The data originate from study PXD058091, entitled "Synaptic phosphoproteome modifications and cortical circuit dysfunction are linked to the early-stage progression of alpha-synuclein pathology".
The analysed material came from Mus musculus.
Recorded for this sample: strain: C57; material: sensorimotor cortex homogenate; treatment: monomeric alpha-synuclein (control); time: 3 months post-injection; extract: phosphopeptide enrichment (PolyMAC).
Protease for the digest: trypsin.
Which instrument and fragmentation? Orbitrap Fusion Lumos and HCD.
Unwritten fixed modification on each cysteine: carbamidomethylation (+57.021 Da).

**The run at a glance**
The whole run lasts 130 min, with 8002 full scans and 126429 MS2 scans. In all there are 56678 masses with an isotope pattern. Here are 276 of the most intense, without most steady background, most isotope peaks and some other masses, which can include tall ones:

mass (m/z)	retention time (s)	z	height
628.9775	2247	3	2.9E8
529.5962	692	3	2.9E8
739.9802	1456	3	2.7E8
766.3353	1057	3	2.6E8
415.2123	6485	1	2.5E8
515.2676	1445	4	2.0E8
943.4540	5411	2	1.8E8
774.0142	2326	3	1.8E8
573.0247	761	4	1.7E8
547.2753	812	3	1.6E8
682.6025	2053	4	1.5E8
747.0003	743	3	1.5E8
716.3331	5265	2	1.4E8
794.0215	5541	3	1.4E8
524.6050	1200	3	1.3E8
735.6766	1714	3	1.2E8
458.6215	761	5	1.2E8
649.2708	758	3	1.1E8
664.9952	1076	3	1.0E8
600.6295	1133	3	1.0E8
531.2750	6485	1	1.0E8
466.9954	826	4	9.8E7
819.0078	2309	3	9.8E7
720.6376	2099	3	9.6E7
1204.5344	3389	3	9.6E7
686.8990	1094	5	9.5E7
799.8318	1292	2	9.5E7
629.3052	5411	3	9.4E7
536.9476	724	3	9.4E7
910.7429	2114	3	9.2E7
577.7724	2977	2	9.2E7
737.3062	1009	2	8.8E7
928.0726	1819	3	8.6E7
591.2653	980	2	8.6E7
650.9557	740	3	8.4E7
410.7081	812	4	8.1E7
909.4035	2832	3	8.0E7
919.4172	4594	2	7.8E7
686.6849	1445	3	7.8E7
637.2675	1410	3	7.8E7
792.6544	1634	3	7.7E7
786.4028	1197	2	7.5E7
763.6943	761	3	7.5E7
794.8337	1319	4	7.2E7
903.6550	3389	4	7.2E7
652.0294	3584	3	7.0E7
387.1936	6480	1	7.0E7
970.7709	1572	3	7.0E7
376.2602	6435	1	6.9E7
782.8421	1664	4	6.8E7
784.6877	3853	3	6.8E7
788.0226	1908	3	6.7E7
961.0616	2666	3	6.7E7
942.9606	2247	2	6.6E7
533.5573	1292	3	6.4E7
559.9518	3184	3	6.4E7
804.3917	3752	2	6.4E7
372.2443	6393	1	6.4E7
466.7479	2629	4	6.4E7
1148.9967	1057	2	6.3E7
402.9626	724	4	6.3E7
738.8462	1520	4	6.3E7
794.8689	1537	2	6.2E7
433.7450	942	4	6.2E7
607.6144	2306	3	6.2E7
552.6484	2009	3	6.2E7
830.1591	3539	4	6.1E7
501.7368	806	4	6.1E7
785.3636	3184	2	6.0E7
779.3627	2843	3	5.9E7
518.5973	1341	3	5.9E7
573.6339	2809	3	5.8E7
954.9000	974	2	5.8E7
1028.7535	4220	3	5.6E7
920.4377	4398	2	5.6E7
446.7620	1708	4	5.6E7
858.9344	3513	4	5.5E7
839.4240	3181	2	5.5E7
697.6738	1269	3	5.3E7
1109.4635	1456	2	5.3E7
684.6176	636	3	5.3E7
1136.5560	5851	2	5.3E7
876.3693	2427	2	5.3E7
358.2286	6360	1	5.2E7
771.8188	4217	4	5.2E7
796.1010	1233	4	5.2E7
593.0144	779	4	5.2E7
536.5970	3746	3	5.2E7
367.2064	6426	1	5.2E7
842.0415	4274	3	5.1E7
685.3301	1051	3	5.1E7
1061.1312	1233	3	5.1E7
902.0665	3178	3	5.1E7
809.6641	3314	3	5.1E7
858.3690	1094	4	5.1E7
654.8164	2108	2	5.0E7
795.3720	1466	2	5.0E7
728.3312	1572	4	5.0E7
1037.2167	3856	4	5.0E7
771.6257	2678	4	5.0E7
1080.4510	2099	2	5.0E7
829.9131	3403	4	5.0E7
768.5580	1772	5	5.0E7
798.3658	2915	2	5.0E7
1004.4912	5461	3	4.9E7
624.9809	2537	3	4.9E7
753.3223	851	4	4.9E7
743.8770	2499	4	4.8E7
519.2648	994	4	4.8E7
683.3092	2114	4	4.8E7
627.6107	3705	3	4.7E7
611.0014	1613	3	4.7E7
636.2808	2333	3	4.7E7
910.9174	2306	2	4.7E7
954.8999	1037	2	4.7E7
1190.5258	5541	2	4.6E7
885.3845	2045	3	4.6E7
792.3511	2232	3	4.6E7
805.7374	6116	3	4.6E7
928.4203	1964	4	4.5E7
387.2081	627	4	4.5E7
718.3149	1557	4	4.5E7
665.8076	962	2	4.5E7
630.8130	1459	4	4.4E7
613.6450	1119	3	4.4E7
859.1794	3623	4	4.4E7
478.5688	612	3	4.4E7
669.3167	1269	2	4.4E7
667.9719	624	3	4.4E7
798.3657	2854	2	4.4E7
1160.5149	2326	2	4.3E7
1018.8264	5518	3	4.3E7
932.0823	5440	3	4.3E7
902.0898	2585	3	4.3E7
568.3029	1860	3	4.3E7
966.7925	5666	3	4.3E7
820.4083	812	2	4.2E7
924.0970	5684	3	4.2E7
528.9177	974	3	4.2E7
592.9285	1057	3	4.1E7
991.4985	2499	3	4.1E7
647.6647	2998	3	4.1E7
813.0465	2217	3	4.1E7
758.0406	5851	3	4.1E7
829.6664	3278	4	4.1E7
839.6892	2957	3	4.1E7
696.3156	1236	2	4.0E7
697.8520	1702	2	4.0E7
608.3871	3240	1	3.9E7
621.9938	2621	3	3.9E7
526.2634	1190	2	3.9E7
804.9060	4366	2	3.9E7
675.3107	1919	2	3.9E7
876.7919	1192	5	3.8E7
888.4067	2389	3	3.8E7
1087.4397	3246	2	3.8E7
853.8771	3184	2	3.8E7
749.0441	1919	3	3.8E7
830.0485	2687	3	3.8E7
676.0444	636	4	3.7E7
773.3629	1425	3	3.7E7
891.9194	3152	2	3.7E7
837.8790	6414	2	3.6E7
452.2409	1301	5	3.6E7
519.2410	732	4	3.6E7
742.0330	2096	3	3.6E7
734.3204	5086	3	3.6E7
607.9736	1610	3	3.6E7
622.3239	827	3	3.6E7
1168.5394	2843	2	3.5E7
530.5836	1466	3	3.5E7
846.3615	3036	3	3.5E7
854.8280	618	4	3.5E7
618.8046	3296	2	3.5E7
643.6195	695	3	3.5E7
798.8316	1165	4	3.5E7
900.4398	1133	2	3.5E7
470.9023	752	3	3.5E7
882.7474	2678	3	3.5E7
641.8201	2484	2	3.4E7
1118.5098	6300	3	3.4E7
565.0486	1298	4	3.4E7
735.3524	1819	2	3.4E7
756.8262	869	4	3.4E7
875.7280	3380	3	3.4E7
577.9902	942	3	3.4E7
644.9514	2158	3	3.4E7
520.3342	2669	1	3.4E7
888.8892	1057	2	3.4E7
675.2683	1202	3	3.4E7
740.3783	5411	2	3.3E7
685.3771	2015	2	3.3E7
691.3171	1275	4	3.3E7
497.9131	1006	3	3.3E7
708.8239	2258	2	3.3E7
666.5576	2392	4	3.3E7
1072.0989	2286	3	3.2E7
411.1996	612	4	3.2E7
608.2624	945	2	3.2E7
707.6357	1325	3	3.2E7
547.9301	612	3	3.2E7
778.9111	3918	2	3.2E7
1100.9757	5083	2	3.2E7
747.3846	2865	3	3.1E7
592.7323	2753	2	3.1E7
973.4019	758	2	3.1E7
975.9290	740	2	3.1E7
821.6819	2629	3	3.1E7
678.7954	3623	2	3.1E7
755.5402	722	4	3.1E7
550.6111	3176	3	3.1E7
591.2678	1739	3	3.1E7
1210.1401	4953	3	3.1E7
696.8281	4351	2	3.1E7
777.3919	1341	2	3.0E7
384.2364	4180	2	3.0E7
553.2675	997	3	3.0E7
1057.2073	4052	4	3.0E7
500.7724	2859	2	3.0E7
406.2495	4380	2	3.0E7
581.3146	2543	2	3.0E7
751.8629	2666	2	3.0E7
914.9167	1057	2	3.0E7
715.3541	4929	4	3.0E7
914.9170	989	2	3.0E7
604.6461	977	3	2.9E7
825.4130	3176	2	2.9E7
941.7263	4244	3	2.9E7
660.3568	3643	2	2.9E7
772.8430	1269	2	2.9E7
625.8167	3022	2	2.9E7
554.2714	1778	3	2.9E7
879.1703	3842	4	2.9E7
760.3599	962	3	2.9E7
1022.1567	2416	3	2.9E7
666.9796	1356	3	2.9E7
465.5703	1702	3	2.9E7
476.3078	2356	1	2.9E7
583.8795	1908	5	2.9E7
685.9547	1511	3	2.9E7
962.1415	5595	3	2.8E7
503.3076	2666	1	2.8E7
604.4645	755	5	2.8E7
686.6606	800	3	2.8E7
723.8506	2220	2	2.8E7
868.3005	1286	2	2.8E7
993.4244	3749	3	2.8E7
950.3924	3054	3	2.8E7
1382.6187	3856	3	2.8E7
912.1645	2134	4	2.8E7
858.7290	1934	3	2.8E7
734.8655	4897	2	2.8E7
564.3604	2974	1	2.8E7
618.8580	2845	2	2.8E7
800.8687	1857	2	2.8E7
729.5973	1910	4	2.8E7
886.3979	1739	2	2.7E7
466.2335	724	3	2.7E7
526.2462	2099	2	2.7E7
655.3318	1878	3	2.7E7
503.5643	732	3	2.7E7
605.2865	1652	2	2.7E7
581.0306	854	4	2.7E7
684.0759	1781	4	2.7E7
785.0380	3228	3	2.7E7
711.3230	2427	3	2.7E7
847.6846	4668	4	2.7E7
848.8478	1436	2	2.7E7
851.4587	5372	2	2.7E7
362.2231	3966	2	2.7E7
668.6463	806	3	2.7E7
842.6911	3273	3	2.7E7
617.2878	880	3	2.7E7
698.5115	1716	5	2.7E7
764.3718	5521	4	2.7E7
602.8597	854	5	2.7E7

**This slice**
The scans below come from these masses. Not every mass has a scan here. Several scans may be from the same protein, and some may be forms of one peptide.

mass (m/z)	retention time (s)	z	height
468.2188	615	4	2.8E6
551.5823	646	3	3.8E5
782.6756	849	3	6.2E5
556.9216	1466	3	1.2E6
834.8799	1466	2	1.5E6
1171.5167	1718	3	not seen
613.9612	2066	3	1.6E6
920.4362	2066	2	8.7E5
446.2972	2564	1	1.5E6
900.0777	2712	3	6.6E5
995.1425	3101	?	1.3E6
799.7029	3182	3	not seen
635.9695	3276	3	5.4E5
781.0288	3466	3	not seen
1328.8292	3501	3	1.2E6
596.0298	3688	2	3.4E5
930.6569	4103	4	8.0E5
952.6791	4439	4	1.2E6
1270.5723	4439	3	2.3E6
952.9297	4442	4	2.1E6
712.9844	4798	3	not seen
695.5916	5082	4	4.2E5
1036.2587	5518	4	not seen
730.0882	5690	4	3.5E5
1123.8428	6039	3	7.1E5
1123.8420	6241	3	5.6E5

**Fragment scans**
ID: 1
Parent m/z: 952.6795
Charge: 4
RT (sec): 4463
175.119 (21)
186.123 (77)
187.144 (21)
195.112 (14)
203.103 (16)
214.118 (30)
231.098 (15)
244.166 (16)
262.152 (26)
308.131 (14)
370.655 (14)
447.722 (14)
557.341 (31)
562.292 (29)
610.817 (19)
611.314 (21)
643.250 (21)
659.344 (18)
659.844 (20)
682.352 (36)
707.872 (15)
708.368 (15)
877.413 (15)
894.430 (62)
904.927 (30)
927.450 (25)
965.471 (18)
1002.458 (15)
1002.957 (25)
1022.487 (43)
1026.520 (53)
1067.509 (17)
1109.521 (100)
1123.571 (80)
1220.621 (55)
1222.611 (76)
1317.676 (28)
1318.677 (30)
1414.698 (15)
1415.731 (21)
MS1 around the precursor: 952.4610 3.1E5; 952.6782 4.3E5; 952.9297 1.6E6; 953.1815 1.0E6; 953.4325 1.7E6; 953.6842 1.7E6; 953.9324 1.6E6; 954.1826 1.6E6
Peptide call: no reliable match

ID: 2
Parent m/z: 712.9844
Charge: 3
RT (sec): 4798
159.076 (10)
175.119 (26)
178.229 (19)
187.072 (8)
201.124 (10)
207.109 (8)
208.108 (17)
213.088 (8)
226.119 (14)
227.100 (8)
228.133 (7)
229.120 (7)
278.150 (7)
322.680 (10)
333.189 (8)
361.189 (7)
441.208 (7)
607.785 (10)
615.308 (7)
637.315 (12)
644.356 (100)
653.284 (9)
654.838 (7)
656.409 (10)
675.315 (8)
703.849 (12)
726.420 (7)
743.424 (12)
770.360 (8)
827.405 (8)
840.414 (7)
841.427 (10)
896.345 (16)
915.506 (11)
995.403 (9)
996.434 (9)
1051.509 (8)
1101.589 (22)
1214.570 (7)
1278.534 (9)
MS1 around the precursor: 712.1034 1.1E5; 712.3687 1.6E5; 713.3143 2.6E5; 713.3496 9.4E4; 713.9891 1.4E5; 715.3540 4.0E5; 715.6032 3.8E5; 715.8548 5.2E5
Peptide call: KS(ph)STVS(ph)EDVEATVPMLQR 20%; KSS(ph)TVS(ph)EDVEATVPMLQR 20%; KS(ph)S(ph)TVSEDVEATVPMLQR 15%; KSST(ph)VS(ph)EDVEATVPMLQR 15%
Too few site-determining ions to place the modification firmly.
Source protein: Volume-regulated anion channel subunit LRRC8A (Lrrc8a, Q80WG5), if the peptide is right
What each peak is (top candidate): {"y5": 644.356, "y1": 175.119, "b8-H3PO4": 896.345, "y6": 743.424, "y8": 915.506, "y5++": 322.680, "b9-H3PO4": 995.403}

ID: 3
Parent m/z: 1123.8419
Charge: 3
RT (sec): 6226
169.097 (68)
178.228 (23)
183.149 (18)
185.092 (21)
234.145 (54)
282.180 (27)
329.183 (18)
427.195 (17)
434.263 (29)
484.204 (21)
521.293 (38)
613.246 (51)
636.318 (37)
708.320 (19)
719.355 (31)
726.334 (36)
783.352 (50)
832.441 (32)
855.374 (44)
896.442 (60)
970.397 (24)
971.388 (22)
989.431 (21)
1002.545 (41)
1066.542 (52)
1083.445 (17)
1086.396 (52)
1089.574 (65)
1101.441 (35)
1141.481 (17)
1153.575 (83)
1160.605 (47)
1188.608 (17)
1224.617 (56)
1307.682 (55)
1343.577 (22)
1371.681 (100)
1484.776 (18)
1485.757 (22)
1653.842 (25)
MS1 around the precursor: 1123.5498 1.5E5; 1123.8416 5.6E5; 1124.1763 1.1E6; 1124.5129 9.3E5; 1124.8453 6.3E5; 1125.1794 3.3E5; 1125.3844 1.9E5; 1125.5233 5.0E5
Peptide call: TT(ph)TSEELEDMLESGNPAIFASGIIM(ox)DSSISK 30%; T(ph)TTSEELEDMLESGNPAIFASGIIM(ox)DSSISK 25%; TTTS(ph)EELEDMLESGNPAIFASGIIM(ox)DSSISK 20%; TTT(ph)SEELEDMLESGNPAIFASGIIM(ox)DSSISK 10%
Too few site-determining ions to place the modification firmly.
Source protein: Syntaxin-1A (Stx1a, O35526)
What each peak is (top candidate): {"y13": 1371.681, "y11": 1153.575, "int. PA": 169.097, "y11-CH4SO": 1089.574, "y8": 896.442, "y12": 1224.617, "y13-CH4SO": 1307.682, "y2": 234.145, "b9": 1086.396, "y10": 1066.542, "y7": 783.352, "y10-CH4SO": 1002.545, "y5": 521.293, "y6": 636.318, "y8-CH4SO": 832.441, "y7-CH4SO": 719.355, "y4": 434.263, "int. PAI": 282.180, "b2-H3PO4": 185.092, "y14": 1484.776, "int. ASGI": 329.183}

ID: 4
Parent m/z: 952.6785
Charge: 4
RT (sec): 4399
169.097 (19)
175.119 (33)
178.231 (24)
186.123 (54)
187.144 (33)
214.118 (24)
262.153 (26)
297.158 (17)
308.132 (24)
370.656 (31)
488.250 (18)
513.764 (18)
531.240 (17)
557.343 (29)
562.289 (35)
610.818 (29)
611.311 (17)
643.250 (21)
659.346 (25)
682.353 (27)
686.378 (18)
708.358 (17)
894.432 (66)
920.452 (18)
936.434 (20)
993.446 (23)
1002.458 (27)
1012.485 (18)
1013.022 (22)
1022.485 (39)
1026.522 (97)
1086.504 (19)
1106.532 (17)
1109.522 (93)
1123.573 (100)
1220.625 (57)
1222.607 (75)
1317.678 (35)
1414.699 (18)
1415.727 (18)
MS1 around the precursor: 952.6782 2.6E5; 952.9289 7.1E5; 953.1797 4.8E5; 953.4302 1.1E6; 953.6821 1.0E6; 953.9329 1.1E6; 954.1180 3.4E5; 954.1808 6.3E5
Peptide call: not identified

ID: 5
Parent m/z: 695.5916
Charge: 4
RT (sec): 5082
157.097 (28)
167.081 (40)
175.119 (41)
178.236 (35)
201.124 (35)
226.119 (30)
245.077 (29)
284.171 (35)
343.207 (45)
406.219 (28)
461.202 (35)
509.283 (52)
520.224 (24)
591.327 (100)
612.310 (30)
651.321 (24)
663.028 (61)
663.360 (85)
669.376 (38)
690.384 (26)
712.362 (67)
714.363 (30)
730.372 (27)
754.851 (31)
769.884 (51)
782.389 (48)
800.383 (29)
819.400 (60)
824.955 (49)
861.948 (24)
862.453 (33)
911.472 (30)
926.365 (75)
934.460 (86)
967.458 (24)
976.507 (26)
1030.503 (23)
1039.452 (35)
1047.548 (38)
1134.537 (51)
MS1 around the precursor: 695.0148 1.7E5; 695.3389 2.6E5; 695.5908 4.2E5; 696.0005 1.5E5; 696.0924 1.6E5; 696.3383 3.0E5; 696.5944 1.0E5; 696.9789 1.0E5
Peptide call: unidentified

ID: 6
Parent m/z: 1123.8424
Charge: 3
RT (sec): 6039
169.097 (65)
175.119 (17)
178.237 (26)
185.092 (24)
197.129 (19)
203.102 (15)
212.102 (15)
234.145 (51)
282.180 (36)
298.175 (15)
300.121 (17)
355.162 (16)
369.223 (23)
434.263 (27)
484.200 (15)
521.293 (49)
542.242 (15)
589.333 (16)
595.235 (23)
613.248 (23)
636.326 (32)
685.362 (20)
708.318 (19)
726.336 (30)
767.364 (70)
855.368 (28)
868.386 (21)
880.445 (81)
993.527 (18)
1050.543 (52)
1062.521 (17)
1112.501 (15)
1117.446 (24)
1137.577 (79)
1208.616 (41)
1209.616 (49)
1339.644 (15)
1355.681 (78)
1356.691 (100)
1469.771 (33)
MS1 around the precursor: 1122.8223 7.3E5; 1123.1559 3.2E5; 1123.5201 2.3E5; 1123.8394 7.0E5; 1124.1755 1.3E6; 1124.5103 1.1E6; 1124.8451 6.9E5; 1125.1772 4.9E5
Peptide call: TTTS(ph)EELEDM(ox)LESGNPAIFASGIIMDSSISK 35%; TTT(ph)SEELEDM(ox)LESGNPAIFASGIIMDSSISK 20%; TTTSEELEDM(ox)LES(ph)GNPAIFASGIIMDSSISK 15%; T(ph)TTSEELEDM(ox)LESGNPAIFASGIIMDSSISK 10%
Too few site-determining ions to place the modification firmly.
Source protein: Syntaxin-1A (Stx1a, O35526), if the peptide is right
What each peak is (top candidate): {"y13 M+1": 1356.691, "y8": 880.445, "y11": 1137.577, "y13": 1355.681, "y7": 767.364, "int. PA": 169.097, "y10": 1050.543, "y2": 234.145, "y5": 521.293, "y12 M+1": 1209.616, "y12": 1208.616, "int. PAI": 282.180, "y6": 636.326, "y4": 434.263, "b2-H2O": 185.092, "y9": 993.527, "b2": 203.102, "int. NP": 212.102}

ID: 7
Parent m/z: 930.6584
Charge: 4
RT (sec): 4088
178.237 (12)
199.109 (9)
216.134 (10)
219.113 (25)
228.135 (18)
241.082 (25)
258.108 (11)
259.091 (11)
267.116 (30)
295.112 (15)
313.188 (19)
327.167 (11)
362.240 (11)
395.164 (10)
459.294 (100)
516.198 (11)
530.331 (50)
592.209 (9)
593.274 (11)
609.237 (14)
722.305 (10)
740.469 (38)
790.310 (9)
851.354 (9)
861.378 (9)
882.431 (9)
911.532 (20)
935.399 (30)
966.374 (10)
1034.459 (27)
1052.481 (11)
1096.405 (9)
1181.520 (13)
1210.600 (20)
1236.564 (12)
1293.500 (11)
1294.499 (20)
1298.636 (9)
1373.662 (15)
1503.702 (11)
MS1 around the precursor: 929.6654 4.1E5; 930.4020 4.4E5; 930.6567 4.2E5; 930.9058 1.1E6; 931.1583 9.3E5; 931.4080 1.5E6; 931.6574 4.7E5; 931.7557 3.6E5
Peptide call: YMAENPTAGVVQEEEEDNLEYDS(ph)DGNPIAPSKK 85%
Source protein: ATP-dependent RNA helicase DDX42 (Ddx42, Q810A7)
What each peak is: {"y4": 459.294, "y5": 530.331, "y7": 740.469, "b9": 935.399, "a2": 267.116, "b10": 1034.459, "int. EE-H2O": 241.082, "y12-H3PO4": 1210.600, "y9": 911.532, "int. PSK": 313.188, "int. VQ": 228.135, "b2": 295.112, "y13-H3PO4": 1373.662, "b5": 609.237, "int. QE": 258.108, "int. QEEE": 516.198, "int. PTAG": 327.167, "int. EE": 259.091, "y3": 362.240, "int. SK": 216.134, "b5-NH3": 592.209, "b7-NH3": 790.310, "int. PT": 199.109}

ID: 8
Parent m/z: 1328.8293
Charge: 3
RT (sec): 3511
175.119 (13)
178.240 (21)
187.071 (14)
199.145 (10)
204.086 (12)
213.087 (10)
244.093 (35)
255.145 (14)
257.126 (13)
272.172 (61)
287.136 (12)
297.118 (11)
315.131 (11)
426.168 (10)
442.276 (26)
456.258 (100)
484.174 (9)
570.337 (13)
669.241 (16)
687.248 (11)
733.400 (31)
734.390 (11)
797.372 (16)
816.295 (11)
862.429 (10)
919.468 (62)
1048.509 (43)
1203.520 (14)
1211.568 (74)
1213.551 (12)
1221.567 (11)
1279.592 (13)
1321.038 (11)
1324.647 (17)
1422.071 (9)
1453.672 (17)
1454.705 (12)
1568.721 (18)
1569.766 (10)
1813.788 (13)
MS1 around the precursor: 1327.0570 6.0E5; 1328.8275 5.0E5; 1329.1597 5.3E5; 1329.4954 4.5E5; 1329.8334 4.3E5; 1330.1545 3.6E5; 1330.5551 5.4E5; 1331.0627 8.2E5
Peptide call: none found

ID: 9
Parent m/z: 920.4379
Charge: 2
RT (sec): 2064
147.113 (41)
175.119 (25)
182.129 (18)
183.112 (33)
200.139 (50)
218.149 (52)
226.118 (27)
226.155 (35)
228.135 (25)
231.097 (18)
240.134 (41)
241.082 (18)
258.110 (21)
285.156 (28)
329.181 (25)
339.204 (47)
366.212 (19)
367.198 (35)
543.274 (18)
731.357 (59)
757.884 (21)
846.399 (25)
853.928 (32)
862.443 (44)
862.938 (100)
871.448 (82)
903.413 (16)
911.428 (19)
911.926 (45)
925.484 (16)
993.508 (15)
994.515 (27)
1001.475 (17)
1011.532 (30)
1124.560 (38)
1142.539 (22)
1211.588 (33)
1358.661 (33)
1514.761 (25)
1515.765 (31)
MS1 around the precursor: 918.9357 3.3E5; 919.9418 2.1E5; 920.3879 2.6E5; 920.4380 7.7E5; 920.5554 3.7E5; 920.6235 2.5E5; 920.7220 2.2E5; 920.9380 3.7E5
Peptide call: QVGVFSPARS(ph)PGTEEAK 98%
Source protein: [F-actin]-monooxygenase MICAL3 (Mical3, Q8CJ19)
What each peak is: {"p-H3PO4++": 871.448, "y7": 731.357, "y2": 218.149, "a2": 200.139, "p-NH3++": 911.926, "y1": 147.113, "y11-H3PO4": 1124.560, "b4-NH3": 367.198, "y13-H3PO4": 1358.661, "y15-H3PO4 M+1": 1515.765, "b10-H3PO4": 1011.532, "b3": 285.156, "y3-H2O": 329.181, "y15-H3PO4": 1514.761, "b2": 228.135, "y15-H3PO4++": 757.884, "p-H2O++": 911.428, "b4-H2O": 366.212, "int. TE": 231.097, "b9-NH3": 925.484}

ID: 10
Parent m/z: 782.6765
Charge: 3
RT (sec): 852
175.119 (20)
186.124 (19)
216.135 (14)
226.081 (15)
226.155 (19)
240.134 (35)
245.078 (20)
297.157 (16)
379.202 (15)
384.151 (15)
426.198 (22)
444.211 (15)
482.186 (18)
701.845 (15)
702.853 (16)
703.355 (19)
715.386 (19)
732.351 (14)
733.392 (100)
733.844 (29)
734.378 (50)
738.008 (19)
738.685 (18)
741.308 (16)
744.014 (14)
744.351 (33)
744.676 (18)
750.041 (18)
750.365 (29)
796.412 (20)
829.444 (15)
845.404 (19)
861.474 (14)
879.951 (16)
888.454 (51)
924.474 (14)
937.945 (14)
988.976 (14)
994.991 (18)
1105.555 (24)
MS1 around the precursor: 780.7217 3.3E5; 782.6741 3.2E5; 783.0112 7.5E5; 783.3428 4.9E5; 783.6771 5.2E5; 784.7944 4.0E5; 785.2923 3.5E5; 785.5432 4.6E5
Peptide call: EGKEDEAST(ph)DVDEKPKETMK 60%; EGKEDEAS(ph)TDVDEKPKETMK 30%
Too few site-determining ions to place the modification firmly.
Source protein: Monocarboxylate transporter 1 (Slc16a1, P53986)
What each peak is (top candidate): {"y6": 733.392, "y9": 1105.555, "b4-H2O": 426.198, "y15-H3PO4++": 845.404, "y6-H2O": 715.386, "b3-H2O": 297.157, "b7-H2O": 741.308, "y3": 379.202, "b4": 444.211, "y12-H3PO4++": 701.845}

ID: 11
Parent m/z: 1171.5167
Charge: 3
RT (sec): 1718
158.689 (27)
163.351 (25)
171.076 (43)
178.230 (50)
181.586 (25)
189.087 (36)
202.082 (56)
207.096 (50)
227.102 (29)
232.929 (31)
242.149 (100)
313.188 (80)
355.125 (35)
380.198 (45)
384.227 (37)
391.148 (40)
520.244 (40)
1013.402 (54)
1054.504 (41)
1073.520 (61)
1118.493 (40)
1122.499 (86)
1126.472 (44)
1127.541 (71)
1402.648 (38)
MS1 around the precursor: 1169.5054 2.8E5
Peptide call: IQAAAS(ph)PPANATAASDTNAGDRGQTNNAASASASNST at M+1 15%; IQAAAS(ph)PPANATAASDTNAGDRGQTNNAASASASN(deam)ST 10%
Deamidation and a 13C precursor both add about 1 Da.
Source protein: Glycogen synthase kinase-3 beta (Gsk3b, Q9WV60), if the peptide is right
What each peak is (top candidate): {"b2": 242.149, "b3": 313.188, "y2": 207.096, "y4-NH3": 391.148, "b15": 1402.648, "b4": 384.227, "y2-H2O": 189.087}

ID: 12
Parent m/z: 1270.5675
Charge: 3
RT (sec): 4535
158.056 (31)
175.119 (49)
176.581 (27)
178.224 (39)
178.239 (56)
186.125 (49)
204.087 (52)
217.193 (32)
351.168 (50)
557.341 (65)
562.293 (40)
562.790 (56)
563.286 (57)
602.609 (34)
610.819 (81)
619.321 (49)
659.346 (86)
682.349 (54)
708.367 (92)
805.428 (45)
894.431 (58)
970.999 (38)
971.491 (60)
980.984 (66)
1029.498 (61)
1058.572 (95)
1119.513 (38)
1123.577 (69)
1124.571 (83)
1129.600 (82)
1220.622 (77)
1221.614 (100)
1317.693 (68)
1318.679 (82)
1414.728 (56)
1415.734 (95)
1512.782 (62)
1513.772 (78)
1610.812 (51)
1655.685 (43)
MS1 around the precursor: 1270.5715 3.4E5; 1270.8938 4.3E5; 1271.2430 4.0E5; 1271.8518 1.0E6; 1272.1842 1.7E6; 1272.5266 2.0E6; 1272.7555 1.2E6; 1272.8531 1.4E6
Peptide call: TLGSQSFNTSDSTMLT(ph)PPS(ph)SPPPPPPPN(deam)EEPATLR at M+1 10%; TLGSQSFNTSDSTMLT(ph)PPSS(ph)PPPPPPPNEEPATLR at M+2 10%; TLGSQS(ph)FNTSDSTMLTPPSS(ph)PPPPPPPNEEPATLR at M+2 10%; TLGS(ph)QSFNTSDSTMLTPPSS(ph)PPPPPPPNEEPATLR at M+2 5%
Source protein: [F-actin]-monooxygenase MICAL3 (Mical3, Q8CJ19), if the peptide is right
What each peak is (top candidate): {"y11": 1221.614, "y13": 1415.734, "y13++": 708.367, "y10": 1124.571, "y12": 1318.679, "y14 M+1": 1513.772, "y18++": 980.984, "y5": 557.341, "y14": 1512.782, "y19++": 1029.498, "y10++ M+1": 563.286, "y10++": 562.790, "y1": 175.119, "y3-H2O++": 186.125, "y15++": 805.428}

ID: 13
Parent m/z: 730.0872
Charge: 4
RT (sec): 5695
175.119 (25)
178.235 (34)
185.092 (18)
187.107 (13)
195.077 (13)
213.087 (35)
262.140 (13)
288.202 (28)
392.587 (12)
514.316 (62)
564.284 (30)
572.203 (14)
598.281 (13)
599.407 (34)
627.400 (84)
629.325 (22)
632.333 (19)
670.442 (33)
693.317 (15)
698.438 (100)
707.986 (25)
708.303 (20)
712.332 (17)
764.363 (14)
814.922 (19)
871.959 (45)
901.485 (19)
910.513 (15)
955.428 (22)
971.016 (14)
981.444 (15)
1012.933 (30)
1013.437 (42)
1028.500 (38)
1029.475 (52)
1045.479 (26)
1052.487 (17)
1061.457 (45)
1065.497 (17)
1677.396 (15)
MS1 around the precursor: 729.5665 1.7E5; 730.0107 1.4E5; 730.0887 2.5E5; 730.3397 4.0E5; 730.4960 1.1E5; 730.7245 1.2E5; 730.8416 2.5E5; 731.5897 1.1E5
Peptide call: RPLFLAPDFDRWLDES(ph)DAEM(ox)ELR 99%
Source protein: Very-long-chain (3R)-3-hydroxyacyl-CoA dehydratase 3 (Hacd3, Q8K2C9)
What each peak is: {"b6": 698.438, "b5": 627.400, "b4": 514.316, "b14++": 871.959, "y17-H3PO4++": 1061.457, "y16-H3PO4++ M+1": 1013.437, "b17-H3PO4++": 1028.500, "int. PD": 213.087, "a5": 599.407, "a6": 670.442, "y16-H3PO4++": 1012.933, "y4": 564.284, "y2": 288.202, "y1": 175.119, "y5-CH4SO": 629.325, "y15-H3PO4++": 955.428, "int. PD-CO": 185.092, "b8": 910.513, "y6": 764.363}

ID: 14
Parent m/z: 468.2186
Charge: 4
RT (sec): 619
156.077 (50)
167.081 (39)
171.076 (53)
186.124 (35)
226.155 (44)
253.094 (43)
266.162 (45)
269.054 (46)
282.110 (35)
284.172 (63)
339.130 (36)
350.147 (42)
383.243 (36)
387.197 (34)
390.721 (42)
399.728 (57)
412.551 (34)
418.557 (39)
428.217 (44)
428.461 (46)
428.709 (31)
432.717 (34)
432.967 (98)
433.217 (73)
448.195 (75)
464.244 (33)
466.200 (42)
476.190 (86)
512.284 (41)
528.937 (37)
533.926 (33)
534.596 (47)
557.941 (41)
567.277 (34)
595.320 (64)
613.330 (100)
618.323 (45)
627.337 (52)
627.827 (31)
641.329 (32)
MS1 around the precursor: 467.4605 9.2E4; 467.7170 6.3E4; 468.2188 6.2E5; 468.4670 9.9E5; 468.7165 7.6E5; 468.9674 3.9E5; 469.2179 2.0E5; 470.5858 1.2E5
Peptide call: TS(ph)PDHPKNDGKTEVHK 75%; T(ph)SPDHPKNDGKTEVHK 15%
Too few site-determining ions to place the modification firmly.
Source protein: FHF complex subunit HOOK interacting protein 2A (Fhip2a, Q8CDM8)
What each peak is (top candidate): {"y5": 613.330, "y5-H2O": 595.320, "y2": 284.172, "y7++": 399.728, "b2-H3PO4": 171.076, "b2": 269.054, "y2-H2O": 266.162, "y11-NH3++": 618.323, "y7-H2O++": 390.721, "int. PDH": 350.147, "y4": 512.284, "y3": 383.243}

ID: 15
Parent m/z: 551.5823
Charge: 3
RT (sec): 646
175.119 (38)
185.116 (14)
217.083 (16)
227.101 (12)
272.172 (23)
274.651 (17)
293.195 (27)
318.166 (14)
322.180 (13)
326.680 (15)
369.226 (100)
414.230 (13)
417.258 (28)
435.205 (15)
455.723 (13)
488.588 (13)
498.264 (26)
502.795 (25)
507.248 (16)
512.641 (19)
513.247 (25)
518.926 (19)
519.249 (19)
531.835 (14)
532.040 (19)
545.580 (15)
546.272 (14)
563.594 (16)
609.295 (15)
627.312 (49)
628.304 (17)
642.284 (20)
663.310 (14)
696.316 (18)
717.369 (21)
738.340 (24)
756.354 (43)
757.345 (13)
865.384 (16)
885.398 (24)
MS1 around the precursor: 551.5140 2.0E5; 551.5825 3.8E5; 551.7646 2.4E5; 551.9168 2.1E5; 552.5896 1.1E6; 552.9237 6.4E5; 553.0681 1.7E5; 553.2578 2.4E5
Peptide call: RKTS(ph)QSEEEEPPR 40%; RKTSQS(ph)EEEEPPR 35%; RKT(ph)SQSEEEEPPR 25%
Too few site-determining ions to place the modification firmly.
Source protein: [F-actin]-monooxygenase MICAL3 (Mical3, Q8CJ19)
What each peak is (top candidate): {"y3": 369.226, "y5": 627.312, "y6": 756.354, "y1": 175.119, "y4": 498.264, "y7": 885.398, "y6-H2O": 738.340, "y2": 272.172, "p-H3PO4+++": 518.926, "int. SE": 217.083, "y5-H2O": 609.295, "p-H2O+++": 545.580, "y3++": 185.116, "int. EP": 227.101}

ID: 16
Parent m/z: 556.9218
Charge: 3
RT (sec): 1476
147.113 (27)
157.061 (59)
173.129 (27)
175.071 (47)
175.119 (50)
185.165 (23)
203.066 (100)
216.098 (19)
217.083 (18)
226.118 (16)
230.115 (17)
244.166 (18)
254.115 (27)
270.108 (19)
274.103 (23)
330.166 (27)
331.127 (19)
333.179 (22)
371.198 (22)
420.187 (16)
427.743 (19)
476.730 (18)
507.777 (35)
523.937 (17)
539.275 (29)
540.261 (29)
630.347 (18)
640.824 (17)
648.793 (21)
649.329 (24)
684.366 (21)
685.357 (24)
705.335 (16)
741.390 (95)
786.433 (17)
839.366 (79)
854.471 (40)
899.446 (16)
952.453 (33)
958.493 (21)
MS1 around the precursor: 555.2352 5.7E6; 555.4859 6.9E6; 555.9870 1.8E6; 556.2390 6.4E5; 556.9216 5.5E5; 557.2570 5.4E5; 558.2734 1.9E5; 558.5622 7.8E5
Peptide call: SDANTDLIGGS(ph)PKGEK 90%
Source protein: Monocarboxylate transporter 1 (Slc16a1, P53986)
What each peak is: {"b2": 203.066, "y8-H3PO4": 741.390, "y8": 839.366, "a2": 175.071, "y9-H3PO4": 854.471, "y9": 952.453, "y1": 147.113, "int. TDL": 330.166, "b3": 274.103, "y8-H3PO4++": 371.198, "y3": 333.179, "y7-H3PO4": 684.366, "y9-H3PO4++": 427.743, "int. NT": 216.098, "int. NTD": 331.127, "y9++": 476.730, "int. TD": 217.083, "y8++": 420.187}

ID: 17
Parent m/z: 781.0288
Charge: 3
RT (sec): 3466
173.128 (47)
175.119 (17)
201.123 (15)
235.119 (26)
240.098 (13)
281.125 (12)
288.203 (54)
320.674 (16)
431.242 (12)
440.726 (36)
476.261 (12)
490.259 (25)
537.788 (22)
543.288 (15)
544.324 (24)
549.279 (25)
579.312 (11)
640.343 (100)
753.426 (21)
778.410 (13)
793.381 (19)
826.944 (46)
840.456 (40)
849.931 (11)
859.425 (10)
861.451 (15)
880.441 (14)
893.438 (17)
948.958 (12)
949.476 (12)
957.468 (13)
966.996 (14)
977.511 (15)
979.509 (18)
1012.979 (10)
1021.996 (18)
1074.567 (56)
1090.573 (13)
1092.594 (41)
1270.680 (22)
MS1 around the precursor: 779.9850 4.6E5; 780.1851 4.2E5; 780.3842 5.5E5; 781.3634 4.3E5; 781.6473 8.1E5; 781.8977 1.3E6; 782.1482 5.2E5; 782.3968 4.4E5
Peptide call: SIEQSIEQEEGLNRSS(ph)ADLR 65%; SIEQSIEQEEGLNRS(ph)SADLR 20%
Too few site-determining ions to place the modification firmly.
Source protein: Syntaxin-1A (Stx1a, O35526)
What each peak is (top candidate): {"b6-H2O": 640.343, "y2": 288.203, "a2": 173.128, "y14-H3PO4++": 793.381, "y18-H3PO4++": 1021.996, "y16-H3PO4++": 893.438, "y1": 175.119, "y5-H3PO4": 543.288, "b2": 201.123, "y17-H3PO4++": 957.468, "y15-H3PO4++": 849.931}

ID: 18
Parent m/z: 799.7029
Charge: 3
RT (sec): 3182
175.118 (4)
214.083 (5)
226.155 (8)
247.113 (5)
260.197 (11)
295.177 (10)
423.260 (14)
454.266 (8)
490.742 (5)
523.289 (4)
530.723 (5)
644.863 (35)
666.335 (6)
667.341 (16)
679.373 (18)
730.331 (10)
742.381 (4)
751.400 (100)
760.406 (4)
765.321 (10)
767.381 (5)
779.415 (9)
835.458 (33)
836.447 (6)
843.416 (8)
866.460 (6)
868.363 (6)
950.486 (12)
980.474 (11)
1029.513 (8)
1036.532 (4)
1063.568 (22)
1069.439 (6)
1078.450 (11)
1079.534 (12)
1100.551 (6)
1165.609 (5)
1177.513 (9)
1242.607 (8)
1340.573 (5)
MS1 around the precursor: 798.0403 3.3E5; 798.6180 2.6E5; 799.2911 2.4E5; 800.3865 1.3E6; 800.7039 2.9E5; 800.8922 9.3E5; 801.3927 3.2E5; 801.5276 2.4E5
Peptide call: RSS(ph)AGSLESNVEGSIISSPHM(ox)R 30%; RS(ph)SAGSLESNVEGSIISSPHM(ox)R 30%; RSSAGS(ph)LESNVEGSIISSPHM(ox)R 25%
Too few site-determining ions to place the modification firmly.
Source protein: IQ motif and Sec7 domain 1 (Iqsec1, E9PUA3)
What each peak is (top candidate): {"y6": 730.331, "y7-CH4SO": 779.415, "y7": 843.416, "b10": 1069.439, "y10": 1100.551, "y6-CH4SO": 666.335, "b8": 868.363, "y1": 175.118}

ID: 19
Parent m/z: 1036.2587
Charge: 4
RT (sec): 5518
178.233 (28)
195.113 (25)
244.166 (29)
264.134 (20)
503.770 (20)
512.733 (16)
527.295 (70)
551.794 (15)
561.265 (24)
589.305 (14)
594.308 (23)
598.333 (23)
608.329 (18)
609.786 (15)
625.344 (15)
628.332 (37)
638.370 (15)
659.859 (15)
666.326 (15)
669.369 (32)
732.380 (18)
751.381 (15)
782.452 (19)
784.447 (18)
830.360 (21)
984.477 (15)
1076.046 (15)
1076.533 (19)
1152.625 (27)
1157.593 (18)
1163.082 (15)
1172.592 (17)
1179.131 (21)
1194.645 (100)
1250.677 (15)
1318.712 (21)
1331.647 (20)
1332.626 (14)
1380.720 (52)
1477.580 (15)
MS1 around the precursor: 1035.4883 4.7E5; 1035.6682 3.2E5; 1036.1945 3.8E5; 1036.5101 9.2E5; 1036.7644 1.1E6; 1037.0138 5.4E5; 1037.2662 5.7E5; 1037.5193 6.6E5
Peptide call: SS(ph)PPRPQPPPPLLGTVSSPSSS(ph)PTHLWPSEVIAAPPSAR 25%; SS(ph)PPRPQPPPPLLGTVSS(ph)PSSSPTHLWPSEVIAAPPSAR 20%; S(ph)SPPRPQPPPPLLGTVSSPSSS(ph)PTHLWPSEVIAAPPSAR 5%; SS(ph)PPRPQPPPPLLGTVSSPSS(ph)SPTHLWPSEVIAAPPSAR 5%
Too few site-determining ions to place the modification firmly.
Source protein: Protein FAM117B (Fam117b, Q3U3E2), if the peptide is right
What each peak is (top candidate): {"y12": 1194.645, "y5": 527.295, "y13": 1380.720, "y7": 669.369, "int. PP": 195.113, "b10++": 561.265, "y6": 598.333, "b7": 830.360, "b12": 1331.647, "y8": 782.452, "b7-H3PO4": 732.380, "b9++": 512.733, "b12++": 666.326, "b11++": 609.786, "b14++": 751.381, "y12-NH3++": 589.305}

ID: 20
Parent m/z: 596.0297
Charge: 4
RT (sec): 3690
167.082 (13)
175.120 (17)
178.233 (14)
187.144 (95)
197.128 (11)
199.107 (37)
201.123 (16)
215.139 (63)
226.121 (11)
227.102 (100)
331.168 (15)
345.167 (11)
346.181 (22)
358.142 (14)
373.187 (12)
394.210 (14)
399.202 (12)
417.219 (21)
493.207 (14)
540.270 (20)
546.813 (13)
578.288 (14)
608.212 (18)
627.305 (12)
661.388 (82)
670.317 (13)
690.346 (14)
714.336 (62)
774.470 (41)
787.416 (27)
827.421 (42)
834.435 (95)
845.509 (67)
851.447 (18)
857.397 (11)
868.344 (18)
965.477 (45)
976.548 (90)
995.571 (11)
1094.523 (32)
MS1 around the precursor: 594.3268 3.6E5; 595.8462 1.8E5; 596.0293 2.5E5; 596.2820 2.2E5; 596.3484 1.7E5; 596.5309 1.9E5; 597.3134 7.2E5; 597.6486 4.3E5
Peptide call: RSSAGS(ph)LESNVEGSIISSPHMR 40%; RSS(ph)AGSLESNVEGSIISSPHMR 20%; RS(ph)SAGSLESNVEGSIISSPHMR 20%
Too few site-determining ions to place the modification firmly.
Source protein: IQ motif and Sec7 domain 1 (Iqsec1, E9PUA3)
What each peak is (top candidate): {"y6": 714.336, "y7": 827.421, "y4": 540.270, "b8": 868.344, "b6-H2O": 608.212, "y1": 175.120, "b3": 331.168, "y5": 627.305}
Apparently also in the isolation window: TLMALGSVAVTK (2+), giving b2 215.139, b3 346.181, b4 417.219, y7 661.388, y8 774.470, y9 845.509, y10 976.548

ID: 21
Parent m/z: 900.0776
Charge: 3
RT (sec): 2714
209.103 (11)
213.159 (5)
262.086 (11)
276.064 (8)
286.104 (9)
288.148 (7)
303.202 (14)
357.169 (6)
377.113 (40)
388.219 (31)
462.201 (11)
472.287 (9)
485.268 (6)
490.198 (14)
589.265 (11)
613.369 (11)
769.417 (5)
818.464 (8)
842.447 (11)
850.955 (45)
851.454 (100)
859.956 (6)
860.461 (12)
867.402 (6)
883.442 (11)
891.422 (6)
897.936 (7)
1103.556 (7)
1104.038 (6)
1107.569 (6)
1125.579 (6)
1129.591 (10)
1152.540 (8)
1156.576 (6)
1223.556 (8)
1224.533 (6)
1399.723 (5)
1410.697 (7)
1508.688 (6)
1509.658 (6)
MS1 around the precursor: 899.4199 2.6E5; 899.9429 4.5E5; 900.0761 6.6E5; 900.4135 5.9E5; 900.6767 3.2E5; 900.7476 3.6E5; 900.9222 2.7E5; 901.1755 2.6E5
Peptide call: TCDIVIEGSQSPTSPVCSS(ph)PKPGSK 75%; TCDIVIEGSQSPTSPVCS(ph)SPKPGSK 15%
Too few site-determining ions to place the modification firmly.
Source protein: F-box only protein 10 (Fbxo10, Q7TQF2)
What each peak is (top candidate): {"b3": 377.113, "y4": 388.219, "b4": 490.198, "a4": 462.201, "y6": 613.369, "b2": 262.086, "b5": 589.265, "y11": 1223.556, "y22-H2O++": 1152.540, "y14-H3PO4": 1410.697, "b23-NH3++": 1224.533, "y11-H3PO4": 1125.579, "y8": 867.402, "y14": 1508.688, "y8-H3PO4": 769.417}

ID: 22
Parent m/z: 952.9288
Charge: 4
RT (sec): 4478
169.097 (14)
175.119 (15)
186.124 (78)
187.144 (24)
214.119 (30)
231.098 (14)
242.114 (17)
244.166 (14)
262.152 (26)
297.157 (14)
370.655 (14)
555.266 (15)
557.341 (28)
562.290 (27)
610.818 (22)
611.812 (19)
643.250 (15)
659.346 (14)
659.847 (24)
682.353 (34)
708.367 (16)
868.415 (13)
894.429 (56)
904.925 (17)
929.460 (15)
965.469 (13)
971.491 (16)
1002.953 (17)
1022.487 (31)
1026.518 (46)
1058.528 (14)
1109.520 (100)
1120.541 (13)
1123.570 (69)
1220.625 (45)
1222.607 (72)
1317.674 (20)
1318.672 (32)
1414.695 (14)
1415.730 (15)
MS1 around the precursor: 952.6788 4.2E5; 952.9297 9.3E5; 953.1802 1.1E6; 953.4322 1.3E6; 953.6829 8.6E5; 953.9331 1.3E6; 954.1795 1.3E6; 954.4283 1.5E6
Peptide call: no confident match

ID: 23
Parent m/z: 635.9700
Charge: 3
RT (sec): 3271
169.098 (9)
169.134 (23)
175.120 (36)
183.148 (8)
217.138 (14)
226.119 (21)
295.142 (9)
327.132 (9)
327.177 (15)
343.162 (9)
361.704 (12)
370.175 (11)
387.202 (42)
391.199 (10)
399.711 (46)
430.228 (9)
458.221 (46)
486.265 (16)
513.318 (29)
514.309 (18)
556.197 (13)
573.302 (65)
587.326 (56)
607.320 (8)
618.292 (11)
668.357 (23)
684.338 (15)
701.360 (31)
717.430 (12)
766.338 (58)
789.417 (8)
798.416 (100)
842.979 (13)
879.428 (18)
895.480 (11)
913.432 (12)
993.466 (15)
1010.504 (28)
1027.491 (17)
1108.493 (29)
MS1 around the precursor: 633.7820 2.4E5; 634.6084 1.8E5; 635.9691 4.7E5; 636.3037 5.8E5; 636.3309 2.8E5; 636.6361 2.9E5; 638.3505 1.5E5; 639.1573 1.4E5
Peptide call: RTS(ph)MPLLNDPQSVPDR 55%; RT(ph)SMPLLNDPQSVPDR 40%
Too few site-determining ions to place the modification firmly.
Source protein: Diacylglycerol kinase iota (Dgki, D3YWQ0)
What each peak is (top candidate): {"y7": 798.416, "y5": 573.302, "b6": 766.338, "b4-H3PO4": 458.221, "y7++": 399.711, "y3": 387.202, "y1": 175.120, "y6": 701.360, "b9": 1108.493, "b9-H3PO4": 1010.504, "b6-H3PO4": 668.357, "int. PQ": 226.119, "b7": 879.428, "y9": 1027.491, "y4": 486.265, "b8": 993.466, "y6-NH3": 684.338, "b3-H3PO4": 327.177, "b4": 556.197, "y8": 913.432, "y3-NH3": 370.175, "b8-H3PO4": 895.480, "y7-NH3++": 391.199, "b5++": 327.132, "int. LND": 343.162}

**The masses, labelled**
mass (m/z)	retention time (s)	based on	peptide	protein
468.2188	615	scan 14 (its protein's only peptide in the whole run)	TS(ph)PDHPKNDGKTEVHK (site uncertain)	Fhip2a (rests on one peptide)
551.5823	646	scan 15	RKTS(ph)QSEEEEPPR (site uncertain)	Mical3
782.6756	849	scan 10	EGKEDEAST(ph)DVDEKPKETMK (site uncertain)	Slc16a1
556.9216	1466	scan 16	SDANTDLIGGS(ph)PKGEK	Slc16a1
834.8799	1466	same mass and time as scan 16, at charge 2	SDANTDLIGGS(ph)PKGEK	Slc16a1
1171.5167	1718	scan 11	IQAAAS(ph)PPANATAASDTNAGDRGQTNNAASASASNST at M+1 (only a guess)	Gsk3b, if the peptide is right
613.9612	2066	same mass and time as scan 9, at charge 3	QVGVFSPARS(ph)PGTEEAK	Mical3
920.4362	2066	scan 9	QVGVFSPARS(ph)PGTEEAK	Mical3
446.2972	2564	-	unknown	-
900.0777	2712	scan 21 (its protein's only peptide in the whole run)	TCDIVIEGSQSPTSPVCSS(ph)PKPGSK (site uncertain)	Fbxo10 (rests on one peptide)
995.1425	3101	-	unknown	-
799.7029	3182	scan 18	RSS(ph)AGSLESNVEGSIISSPHM(ox)R (site uncertain)	Iqsec1
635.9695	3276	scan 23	RTS(ph)MPLLNDPQSVPDR (site uncertain)	Dgki
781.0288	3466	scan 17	SIEQSIEQEEGLNRSS(ph)ADLR (site uncertain)	Stx1a
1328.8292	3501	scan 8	unknown	-
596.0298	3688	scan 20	RSSAGS(ph)LESNVEGSIISSPHMR (site uncertain)	Iqsec1
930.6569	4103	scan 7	YMAENPTAGVVQEEEEDNLEYDS(ph)DGNPIAPSKK	Ddx42
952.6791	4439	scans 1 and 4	unknown	-
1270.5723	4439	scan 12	TLGSQSFNTSDSTMLT(ph)PPS(ph)SPPPPPPPN(deam)EEPATLR at M+1 (only a guess)	Mical3, if the peptide is right
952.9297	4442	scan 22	unknown	-
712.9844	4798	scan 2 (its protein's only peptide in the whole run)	KS(ph)STVS(ph)EDVEATVPMLQR (only a guess)	Lrrc8a, if the peptide is right (rests on one peptide)
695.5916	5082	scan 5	unknown	-
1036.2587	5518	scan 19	SS(ph)PPRPQPPPPLLGTVSSPSSS(ph)PTHLWPSEVIAAPPSAR (only a guess)	Fam117b, if the peptide is right
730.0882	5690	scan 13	RPLFLAPDFDRWLDES(ph)DAEM(ox)ELR	Hacd3
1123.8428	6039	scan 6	TTTS(ph)EELEDM(ox)LESGNPAIFASGIIMDSSISK (only a guess)	Stx1a, if the peptide is right
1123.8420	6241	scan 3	TT(ph)TSEELEDMLESGNPAIFASGIIM(ox)DSSISK (site uncertain)	Stx1a

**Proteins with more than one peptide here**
- Scans 3 and 17: 2 peptides of Syntaxin-1A (Stx1a, O35526). These scans cover residues 95-114 and 159-189 of its 288 residues. Scan 6 may belong here too.
- Scans 9 and 15: 2 peptides of [F-actin]-monooxygenase MICAL3 (Mical3, Q8CJ19). These scans cover residues 682-694 and 1162-1178 of its 1993 residues. Scan 12 may belong here too.
- Scans 10 and 16: 2 peptides of Monocarboxylate transporter 1 (Slc16a1, P53986). These scans cover residues 220-235 and 454-473 of its 493 residues.